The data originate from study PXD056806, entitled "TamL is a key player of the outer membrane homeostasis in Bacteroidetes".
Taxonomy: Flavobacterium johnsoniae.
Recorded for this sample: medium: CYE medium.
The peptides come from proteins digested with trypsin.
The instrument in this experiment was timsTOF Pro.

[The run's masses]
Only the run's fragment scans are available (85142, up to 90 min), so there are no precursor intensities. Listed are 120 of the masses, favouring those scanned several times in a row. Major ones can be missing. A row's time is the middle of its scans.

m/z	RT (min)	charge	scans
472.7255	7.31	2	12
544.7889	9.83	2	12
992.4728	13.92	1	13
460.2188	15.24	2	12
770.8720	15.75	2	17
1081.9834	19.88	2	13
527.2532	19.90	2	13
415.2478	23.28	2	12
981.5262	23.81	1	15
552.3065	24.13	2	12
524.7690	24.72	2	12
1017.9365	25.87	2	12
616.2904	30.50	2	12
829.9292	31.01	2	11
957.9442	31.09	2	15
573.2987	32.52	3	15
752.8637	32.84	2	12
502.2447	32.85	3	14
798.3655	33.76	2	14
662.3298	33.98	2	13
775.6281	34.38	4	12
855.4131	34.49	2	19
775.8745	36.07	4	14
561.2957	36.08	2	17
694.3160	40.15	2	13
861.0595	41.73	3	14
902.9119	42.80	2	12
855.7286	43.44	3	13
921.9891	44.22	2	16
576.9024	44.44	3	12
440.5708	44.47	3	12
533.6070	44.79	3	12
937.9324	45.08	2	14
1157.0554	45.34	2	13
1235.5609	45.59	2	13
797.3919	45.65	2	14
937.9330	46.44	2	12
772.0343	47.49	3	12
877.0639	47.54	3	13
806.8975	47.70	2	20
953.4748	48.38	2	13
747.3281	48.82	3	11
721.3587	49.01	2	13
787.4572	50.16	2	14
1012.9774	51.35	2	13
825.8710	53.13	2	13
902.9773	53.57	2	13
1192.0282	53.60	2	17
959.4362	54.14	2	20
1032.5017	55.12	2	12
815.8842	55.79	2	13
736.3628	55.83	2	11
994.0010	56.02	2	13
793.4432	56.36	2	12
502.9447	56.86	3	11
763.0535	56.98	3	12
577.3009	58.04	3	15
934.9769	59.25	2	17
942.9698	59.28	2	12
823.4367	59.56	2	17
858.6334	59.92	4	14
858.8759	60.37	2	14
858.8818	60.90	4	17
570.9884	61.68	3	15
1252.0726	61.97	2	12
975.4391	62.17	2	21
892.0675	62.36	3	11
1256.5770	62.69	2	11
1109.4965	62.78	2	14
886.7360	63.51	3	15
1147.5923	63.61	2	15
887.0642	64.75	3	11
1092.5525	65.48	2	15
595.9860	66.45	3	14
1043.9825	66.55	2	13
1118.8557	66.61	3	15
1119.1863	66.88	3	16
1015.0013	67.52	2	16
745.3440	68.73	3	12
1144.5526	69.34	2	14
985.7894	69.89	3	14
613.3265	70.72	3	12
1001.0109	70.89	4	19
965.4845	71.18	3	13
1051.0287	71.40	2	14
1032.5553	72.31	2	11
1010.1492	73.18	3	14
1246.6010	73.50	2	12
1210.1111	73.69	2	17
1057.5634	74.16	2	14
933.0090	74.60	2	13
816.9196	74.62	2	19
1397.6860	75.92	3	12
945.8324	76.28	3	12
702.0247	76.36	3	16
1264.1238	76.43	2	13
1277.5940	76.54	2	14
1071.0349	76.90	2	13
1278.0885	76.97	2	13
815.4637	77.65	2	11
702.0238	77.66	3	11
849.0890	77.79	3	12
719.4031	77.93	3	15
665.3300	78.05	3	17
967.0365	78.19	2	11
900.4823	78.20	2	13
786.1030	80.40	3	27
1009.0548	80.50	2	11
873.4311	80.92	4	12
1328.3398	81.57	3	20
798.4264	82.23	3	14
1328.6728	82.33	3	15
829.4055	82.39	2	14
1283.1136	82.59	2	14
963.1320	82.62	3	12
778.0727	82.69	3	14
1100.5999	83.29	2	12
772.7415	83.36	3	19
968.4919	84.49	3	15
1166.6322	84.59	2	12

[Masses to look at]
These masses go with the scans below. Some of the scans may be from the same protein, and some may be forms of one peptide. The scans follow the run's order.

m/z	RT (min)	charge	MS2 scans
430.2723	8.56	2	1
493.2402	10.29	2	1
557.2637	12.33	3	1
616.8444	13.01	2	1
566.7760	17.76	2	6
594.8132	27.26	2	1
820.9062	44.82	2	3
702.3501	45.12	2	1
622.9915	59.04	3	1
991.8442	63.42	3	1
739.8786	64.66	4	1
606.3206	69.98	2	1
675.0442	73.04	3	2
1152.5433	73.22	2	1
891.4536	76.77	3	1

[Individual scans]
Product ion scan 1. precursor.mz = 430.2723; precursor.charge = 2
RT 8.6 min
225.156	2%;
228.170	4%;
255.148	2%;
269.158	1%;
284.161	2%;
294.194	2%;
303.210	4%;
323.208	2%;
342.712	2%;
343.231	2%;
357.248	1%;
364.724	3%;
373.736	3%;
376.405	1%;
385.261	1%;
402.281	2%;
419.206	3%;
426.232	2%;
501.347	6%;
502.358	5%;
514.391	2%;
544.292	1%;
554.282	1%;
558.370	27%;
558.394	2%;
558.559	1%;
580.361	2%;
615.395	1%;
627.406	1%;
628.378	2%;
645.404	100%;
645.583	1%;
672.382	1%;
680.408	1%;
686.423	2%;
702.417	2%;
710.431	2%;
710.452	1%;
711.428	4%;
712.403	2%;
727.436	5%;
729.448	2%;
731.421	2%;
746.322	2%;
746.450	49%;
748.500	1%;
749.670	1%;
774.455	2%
Assigned peaks: 303.210 is y2+, 402.281 is y3+, 501.347 is y4+, 558.370 is y5+, 645.404 is y6+, 323.208 is y6++, 746.450 is y7+, 373.736 is y7++, 385.261 is y3-NH3+, 628.378 is y6-NH3+, 364.724 is y7-H2O++, 284.161 is b3-H2O+, 228.170 is VK internal
Best hit: ITSGVVKR [0.99]

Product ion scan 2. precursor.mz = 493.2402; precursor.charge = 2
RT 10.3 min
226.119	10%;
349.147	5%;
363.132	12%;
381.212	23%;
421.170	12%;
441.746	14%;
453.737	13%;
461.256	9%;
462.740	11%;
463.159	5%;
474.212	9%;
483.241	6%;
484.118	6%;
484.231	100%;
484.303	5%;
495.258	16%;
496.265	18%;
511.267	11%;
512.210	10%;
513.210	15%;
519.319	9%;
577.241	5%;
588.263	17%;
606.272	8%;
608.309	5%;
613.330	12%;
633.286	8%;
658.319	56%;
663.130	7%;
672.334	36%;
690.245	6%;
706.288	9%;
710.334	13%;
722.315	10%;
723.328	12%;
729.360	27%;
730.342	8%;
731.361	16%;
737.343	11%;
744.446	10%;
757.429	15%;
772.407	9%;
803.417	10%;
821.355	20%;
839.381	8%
Assigned peaks: 381.212 is y3+, 495.258 is y4+, 658.319 is y5+, 729.360 is y6+, 839.381 is b7+, 821.355 is b7-H2O+, 484.231 is precursor-H2O++
Best hit: QQAYNYAK [0.99]

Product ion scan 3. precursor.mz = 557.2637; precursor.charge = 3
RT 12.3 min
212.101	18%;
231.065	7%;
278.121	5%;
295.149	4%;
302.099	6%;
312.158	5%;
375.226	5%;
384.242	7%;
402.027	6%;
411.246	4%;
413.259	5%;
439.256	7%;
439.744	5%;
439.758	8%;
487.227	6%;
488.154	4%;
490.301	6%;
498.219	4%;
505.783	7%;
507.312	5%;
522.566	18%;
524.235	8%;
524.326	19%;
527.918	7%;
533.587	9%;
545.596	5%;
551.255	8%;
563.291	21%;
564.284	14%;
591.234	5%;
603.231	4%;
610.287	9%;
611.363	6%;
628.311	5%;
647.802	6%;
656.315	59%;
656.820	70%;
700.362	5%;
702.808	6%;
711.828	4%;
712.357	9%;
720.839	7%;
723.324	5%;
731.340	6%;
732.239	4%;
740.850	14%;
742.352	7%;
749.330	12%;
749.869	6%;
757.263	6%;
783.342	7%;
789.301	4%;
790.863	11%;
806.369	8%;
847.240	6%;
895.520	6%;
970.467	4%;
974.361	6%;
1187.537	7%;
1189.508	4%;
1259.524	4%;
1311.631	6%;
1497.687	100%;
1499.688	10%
Assigned peaks: 411.246 is y3+, 524.326 is y4+, 895.520 is y7+, 505.783 is y8++, 563.291 is y9++, 1311.631 is y11+, 656.315 is y11++, 720.839 is y12++, 1497.687 is y13+, 533.587 is y14+++, 1259.524 is b12+, 295.149 is y2-NH3+, 507.312 is y4-NH3+, 375.226 is y6-NH3++, 439.256 is y7-H2O++, 439.744 is y7-NH3++, 647.802 is y11-NH3++, 711.828 is y12-H2O++, 740.850 is y13-NH3++, 790.863 is y14-H2O++, 212.101 is b3-H2O+, 757.263 is b8-H2O+, 551.255 is precursor-H2O+++, 302.099 is GED internal, 439.758 is y7-H2O++ M+1, 656.820 is y11++ M+1
Best hit: ATGEGEDDENKLVHR [0.99]

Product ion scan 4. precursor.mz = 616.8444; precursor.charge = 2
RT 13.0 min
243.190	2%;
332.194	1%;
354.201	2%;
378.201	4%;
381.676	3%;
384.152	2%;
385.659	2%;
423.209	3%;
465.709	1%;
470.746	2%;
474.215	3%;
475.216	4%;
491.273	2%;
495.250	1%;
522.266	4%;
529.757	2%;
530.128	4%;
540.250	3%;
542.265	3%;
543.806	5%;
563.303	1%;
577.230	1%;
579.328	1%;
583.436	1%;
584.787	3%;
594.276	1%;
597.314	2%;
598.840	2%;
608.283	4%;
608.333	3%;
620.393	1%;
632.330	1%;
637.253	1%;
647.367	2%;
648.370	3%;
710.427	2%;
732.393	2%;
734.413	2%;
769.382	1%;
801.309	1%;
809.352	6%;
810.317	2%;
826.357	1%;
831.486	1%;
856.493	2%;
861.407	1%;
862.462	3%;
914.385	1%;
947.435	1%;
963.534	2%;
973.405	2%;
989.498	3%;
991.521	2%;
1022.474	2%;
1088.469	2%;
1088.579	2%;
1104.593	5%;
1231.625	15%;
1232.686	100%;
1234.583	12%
Assigned peaks: 378.201 is y4+, 491.273 is y5+, 647.367 is y7+, 734.413 is y8+, 862.462 is y9+, 991.521 is y10+, 1104.593 is y11+, 354.201 is b3-NH3+, 608.333 is precursor-NH3++, 1232.686 is precursor+
Best hit: KLEQSGVISGSK [0.90]

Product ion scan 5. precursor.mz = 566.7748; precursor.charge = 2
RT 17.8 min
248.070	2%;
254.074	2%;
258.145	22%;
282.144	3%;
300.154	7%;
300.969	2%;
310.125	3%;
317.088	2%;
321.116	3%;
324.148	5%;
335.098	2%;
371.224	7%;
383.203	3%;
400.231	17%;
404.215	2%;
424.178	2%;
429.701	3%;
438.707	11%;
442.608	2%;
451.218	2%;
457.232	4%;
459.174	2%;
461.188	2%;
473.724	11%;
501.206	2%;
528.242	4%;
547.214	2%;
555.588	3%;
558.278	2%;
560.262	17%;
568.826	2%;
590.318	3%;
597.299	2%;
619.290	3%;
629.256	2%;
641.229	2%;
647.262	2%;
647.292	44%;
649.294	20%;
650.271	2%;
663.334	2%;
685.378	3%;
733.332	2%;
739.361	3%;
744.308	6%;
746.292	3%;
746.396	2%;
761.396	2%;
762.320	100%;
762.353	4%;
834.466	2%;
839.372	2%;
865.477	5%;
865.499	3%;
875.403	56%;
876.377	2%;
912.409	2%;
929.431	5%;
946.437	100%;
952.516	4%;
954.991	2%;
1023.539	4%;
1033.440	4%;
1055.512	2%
Assigned peaks: 400.231 is y3+, 560.262 is y4+, 647.292 is y5+, 324.148 is y5++, 762.320 is y6+, 875.403 is y7+, 946.437 is y8+, 473.724 is y8++, 258.145 is b3+, 371.224 is b4+, 383.203 is y3-NH3+, 744.308 is y6-H2O+, 248.070 is SC[+57.0215] internal, 300.154 is ALD internal
Best hit: SVALDSC[+57.0215]PQR [0.99]

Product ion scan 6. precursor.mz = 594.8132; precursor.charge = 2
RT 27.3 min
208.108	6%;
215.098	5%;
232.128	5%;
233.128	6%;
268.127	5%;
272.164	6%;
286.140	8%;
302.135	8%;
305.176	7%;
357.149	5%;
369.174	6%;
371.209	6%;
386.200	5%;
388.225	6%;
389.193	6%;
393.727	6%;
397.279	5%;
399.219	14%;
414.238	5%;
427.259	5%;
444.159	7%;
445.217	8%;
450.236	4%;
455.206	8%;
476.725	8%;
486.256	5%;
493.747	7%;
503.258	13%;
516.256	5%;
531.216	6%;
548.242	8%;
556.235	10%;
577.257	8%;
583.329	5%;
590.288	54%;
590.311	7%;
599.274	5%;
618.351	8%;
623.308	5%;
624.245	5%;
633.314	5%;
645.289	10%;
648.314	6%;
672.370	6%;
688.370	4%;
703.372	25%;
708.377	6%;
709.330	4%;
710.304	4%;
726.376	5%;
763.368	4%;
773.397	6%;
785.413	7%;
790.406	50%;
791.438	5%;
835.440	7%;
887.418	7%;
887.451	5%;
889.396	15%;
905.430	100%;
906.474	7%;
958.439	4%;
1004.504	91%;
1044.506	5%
Assigned peaks: 503.258 is y4+, 590.288 is y5+, 703.372 is y6+, 790.406 is y7+, 905.430 is y8+, 1004.504 is y9+, 399.219 is b4+, 486.256 is b5+, 887.418 is y8-H2O+, 493.747 is y9-H2O++, 302.135 is VDS internal, 357.149 is NQN internal
Best hit: AIVDSLSNQNK [0.99]

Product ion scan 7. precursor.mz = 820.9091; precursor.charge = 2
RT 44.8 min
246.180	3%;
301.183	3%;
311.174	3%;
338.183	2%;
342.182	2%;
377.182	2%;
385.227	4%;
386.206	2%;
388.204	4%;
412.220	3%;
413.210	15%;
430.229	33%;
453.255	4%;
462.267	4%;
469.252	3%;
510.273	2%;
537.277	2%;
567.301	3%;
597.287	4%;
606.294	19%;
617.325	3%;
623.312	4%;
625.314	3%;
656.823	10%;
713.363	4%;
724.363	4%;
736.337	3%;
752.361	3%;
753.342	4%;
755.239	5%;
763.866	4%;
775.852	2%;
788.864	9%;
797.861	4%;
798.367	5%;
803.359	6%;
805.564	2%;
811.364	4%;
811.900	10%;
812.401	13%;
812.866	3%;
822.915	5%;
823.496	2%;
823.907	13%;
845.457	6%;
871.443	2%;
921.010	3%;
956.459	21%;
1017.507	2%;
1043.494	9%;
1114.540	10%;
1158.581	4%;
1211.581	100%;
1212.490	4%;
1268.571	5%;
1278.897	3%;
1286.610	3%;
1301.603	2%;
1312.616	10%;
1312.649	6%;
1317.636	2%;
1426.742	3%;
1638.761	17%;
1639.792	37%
Assigned peaks: 338.183 is y2+, 537.277 is y4+, 752.361 is y6+, 956.459 is y8+, 1043.494 is y9+, 1114.540 is y10+, 1211.581 is y11+, 606.294 is y11++, 1312.616 is y12+, 656.823 is y12++, 713.363 is y13++, 430.229 is b4+, 1017.507 is b10+, 597.287 is y11-H2O++, 311.174 is b3-H2O+, 412.220 is b4-H2O+, 413.210 is b4-NH3+, 724.363 is b8-H2O+, 871.443 is b9-H2O+, 1286.610 is b13-NH3+, 301.183 is a3+, 811.900 is precursor-H2O++, 812.401 is precursor-NH3++
Best hit: NTLTPASGFQSAQYR [0.99]

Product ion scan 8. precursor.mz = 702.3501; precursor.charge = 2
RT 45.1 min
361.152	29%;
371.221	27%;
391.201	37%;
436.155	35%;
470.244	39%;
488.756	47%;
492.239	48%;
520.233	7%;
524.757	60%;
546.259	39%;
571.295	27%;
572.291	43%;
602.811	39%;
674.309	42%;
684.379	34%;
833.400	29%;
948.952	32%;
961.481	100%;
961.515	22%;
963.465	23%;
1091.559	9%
Assigned peaks: 571.295 is y5+, 684.379 is y6+, 961.481 is y8+, 833.400 is b7+
Best hit: EAIENYIPANNR [0.90]

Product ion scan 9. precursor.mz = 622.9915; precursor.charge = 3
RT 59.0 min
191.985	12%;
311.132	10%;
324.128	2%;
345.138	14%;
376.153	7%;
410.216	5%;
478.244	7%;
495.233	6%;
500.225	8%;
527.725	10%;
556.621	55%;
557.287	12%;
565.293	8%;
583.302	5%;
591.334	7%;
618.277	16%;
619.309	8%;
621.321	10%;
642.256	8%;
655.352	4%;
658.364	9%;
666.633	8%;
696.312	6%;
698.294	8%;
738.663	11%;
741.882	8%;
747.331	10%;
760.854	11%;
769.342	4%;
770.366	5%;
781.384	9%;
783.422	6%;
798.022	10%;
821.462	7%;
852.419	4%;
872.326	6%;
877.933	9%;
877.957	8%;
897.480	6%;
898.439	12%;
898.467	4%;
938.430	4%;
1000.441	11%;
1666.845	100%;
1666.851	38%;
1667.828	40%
Assigned peaks: 655.352 is y5+, 770.366 is y6+, 898.467 is y7+, 741.882 is y12++, 1666.845 is y14+, 783.422 is b8+, 619.309 is y10-NH3++, 852.419 is b15-NH3++
Best hit: ISPSDLGIWKDEHIEK [0.90]

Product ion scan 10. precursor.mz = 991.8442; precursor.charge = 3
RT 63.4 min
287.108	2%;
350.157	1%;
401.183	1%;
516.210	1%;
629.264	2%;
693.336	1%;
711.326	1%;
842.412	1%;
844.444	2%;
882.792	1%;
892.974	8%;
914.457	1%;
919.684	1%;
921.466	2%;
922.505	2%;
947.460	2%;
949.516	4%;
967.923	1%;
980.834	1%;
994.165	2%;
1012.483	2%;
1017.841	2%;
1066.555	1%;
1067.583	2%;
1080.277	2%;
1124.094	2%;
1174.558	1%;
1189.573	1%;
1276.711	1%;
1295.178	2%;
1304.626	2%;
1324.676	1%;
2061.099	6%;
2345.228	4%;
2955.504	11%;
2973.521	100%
Assigned peaks: 844.444 is y15++, 892.974 is y16++, 949.516 is y17++, 2061.099 is y18+, 1066.555 is y19++, 2345.228 is y21+, 842.412 is b8+, 1189.573 is b11+, 947.460 is b18++, 711.326 is b7-NH3+, 2973.521 is precursor+
Best hit: LTNGNEVNAYIPGEGHNLQEHSIVLVR [0.90]

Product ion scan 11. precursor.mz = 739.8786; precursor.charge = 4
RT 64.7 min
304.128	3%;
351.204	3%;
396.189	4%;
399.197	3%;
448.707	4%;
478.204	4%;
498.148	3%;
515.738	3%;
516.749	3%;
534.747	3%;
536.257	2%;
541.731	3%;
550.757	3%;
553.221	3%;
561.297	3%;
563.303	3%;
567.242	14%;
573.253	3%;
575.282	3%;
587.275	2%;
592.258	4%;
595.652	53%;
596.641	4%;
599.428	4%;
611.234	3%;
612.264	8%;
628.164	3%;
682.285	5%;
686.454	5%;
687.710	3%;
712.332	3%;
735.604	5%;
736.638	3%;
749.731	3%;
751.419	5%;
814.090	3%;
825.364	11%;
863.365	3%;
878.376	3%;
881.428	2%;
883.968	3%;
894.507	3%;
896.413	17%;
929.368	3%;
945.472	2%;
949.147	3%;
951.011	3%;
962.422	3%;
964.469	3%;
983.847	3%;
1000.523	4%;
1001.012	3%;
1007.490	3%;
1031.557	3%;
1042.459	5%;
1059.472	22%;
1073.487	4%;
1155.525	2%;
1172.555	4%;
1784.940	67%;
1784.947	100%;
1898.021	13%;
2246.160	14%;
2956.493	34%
Assigned peaks: 599.428 is y5+, 686.454 is y6+, 751.419 is y13++, 563.303 is y15+++, 1784.940 is y16+, 595.652 is y16+++, 1898.021 is y17+, 687.710 is y18+++, 2246.160 is y20+, 612.264 is b6+, 825.364 is b8+, 896.413 is b9+, 1059.472 is b10+, 1172.555 is b11+, 883.968 is y16-H2O++, 1042.459 is b10-NH3+, 1155.525 is b11-NH3+, 2956.493 is precursor+, 478.204 is PGEGH internal
Best hit: LTNGN[-17.0265]EVNAYIPGEGHNLQEHSIVLVR [0.15] or LTN[-17.0265]GNEVNAYIPGEGHNLQEHSIVLVR [0.15] or something else [0.70]

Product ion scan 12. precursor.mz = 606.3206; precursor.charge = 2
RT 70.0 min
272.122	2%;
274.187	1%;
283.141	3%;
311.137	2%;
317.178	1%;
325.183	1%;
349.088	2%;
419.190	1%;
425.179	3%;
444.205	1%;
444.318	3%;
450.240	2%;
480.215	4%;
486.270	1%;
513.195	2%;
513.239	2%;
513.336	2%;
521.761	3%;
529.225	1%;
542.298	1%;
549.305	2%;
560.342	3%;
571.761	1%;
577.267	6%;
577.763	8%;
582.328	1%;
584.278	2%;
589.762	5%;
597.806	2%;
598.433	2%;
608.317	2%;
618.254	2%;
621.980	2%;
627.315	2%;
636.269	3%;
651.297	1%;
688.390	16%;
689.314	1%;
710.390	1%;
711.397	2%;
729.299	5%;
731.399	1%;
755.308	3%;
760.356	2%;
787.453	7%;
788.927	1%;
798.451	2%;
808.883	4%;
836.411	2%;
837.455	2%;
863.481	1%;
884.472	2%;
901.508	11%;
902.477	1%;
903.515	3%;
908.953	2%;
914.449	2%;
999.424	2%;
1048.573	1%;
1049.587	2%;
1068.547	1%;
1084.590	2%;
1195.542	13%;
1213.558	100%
Assigned peaks: 444.318 is y4+, 688.390 is y6+, 787.453 is y7+, 901.508 is y8+, 1048.573 is y9+, 311.137 is b2+, 425.179 is b3+, 884.472 is y8-NH3+, 636.269 is b5-NH3+, 283.141 is a2+, 597.806 is precursor-NH3++
Best hit: YFNVEDALIK [0.99]

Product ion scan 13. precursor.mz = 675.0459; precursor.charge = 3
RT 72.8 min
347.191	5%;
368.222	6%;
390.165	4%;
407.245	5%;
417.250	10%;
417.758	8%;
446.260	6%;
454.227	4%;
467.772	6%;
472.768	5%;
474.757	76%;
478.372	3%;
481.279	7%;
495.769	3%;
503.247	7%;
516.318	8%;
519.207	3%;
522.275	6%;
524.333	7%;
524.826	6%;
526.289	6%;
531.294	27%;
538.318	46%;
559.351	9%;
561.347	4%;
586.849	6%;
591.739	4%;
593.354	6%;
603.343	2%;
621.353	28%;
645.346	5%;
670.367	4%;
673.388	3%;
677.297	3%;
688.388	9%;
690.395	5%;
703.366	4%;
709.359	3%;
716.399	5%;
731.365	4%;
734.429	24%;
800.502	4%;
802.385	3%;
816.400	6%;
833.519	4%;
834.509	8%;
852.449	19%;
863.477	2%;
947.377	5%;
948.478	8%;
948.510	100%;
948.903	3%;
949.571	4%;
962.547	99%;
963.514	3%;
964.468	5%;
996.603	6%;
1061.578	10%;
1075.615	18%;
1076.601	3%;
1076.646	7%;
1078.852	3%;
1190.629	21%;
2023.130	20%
Assigned peaks: 347.191 is y3+, 446.260 is y4+, 559.351 is y5+, 688.388 is y6+, 948.510 is y8+, 474.757 is y8++, 1061.578 is y9+, 531.294 is y9++, 1190.629 is y10+, 645.346 is y11++, 407.245 is b3+, 522.275 is b4+, 621.353 is b5+, 734.429 is b6+, 417.250 is b7++, 962.547 is b8+, 1075.615 is b9+, 538.318 is b9++, 586.849 is b10++, 670.367 is y6-H2O+, 603.343 is b5-H2O+, 472.768 is b8-H2O++, 593.354 is a5+, 2023.130 is precursor+, 390.165 is PYE internal, 503.247 is ELPY internal
Best hit: LHRDVIVELPYEIVAEK [0.99]

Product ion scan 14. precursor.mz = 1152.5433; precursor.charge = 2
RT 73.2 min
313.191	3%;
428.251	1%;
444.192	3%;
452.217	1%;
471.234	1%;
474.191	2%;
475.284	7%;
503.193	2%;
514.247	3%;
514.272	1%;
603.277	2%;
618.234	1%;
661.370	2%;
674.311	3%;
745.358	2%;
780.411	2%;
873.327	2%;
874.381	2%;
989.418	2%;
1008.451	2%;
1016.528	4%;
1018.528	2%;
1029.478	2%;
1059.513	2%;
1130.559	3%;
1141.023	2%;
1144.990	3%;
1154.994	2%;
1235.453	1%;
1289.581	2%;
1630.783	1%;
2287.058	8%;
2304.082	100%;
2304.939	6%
Assigned peaks: 475.284 is y4+, 1016.528 is y9+, 1130.559 is y10+, 1630.783 is y15+, 674.311 is b6+, 745.358 is b7+, 874.381 is b8+, 1008.451 is y18-NH3++
Best hit: ISATDWAEGGWNPEESVQLSK [0.90]

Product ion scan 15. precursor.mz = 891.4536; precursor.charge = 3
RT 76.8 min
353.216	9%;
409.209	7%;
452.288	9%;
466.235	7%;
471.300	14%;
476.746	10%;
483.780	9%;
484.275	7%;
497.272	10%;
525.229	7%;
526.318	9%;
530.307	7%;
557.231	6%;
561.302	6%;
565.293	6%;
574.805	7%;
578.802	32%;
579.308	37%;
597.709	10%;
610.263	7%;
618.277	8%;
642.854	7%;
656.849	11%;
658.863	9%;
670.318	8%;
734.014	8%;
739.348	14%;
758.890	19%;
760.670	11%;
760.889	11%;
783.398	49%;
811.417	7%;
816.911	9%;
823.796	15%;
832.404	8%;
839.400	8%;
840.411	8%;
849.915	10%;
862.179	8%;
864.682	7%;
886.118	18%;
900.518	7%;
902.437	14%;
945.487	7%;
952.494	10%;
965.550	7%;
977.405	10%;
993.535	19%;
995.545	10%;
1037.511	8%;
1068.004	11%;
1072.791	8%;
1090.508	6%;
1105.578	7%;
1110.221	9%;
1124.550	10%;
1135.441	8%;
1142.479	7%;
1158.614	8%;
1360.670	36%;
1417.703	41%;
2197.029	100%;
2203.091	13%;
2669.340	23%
Assigned peaks: 839.400 is y7+, 476.746 is y8++, 574.805 is y10++, 1360.670 is y12+, 1417.703 is y13+, 758.890 is y14++, 840.411 is y15++, 945.487 is y17++, 2203.091 is y21+, 783.398 is b9+, 993.535 is b11+, 409.209 is PDPV internal
Best hit: LIGADAAGNPIYVGPDPVLTQFSDNK [0.90]

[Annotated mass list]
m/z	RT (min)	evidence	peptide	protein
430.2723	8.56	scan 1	ITSGVVKR	rplI
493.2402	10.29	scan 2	QQAYNYAK	Outer membrane efflux protein (A5FJB2)
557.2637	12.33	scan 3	ATGEGEDDENKLVHR	Phosphonoacetate hydrolase (A0A1M5M421)
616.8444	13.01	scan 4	KLEQSGVISGSK	Lrp/AsnC family transcriptional regulator, regulator for asnA, asnC and gidA (A0A1M5TD19)
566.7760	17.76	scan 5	SVALDSC[+57.0215]PQR	rpsL
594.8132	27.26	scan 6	AIVDSLSNQNK	murF
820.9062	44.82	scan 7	NTLTPASGFQSAQYR	Tryptophan 2,3-dioxygenase (A0A1J7CCK5)
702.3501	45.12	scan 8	EAIENYIPANNR	murF
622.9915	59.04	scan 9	ISPSDLGIWKDEHIEK	NADH:flavin oxidoreductase/NADH oxidase (A5FKS1)
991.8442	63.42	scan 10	LTNGNEVNAYIPGEGHNLQEHSIVLVR	rpsL
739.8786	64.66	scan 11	LTNGN[-17.0265]EVNAYIPGEGHNLQEHSIVLVR (only a guess)	rpsL, if the peptide is right
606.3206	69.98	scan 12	YFNVEDALIK	murF
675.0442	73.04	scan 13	LHRDVIVELPYEIVAEK	rplI
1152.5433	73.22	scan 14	ISATDWAEGGWNPEESVQLSK	NADH:flavin oxidoreductase/NADH oxidase (A5FKS1)
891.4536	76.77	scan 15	LIGADAAGNPIYVGPDPVLTQFSDNK	Outer membrane efflux protein (A5FJB2)

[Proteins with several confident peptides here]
- Scans 1 and 13: 2 peptides of Large ribosomal subunit protein bL9 (rplI, A5FE75). These scans cover residues 113-120 and 130-146 of its 146 residues.
- Scans 2 and 15: 2 peptides of Outer membrane efflux protein (Fjoh_1671, A5FJB2). These scans cover residues 302-327 and 399-406 of its 461 residues.
- Scans 5 and 10: 2 peptides of Small ribosomal subunit protein uS12 (rpsL, A5FMY5). These scans cover residues 21-30 and 57-83 of its 127 residues. Scan 11 may belong here too.
- Scans 6, 8 and 12: 3 peptides of UDP-N-acetylmuramoyl-tripeptide--D-alanyl-D-alanine ligase (murF, Q8KRM7). These scans cover residues 278-299 and 357-367 of its 428 residues.
- Scans 9 and 14: 2 peptides of NADH:flavin oxidoreductase/NADH oxidase (Fjoh_1165, A5FKS1). These scans cover residues 67-82 and 232-252 of its 356 residues.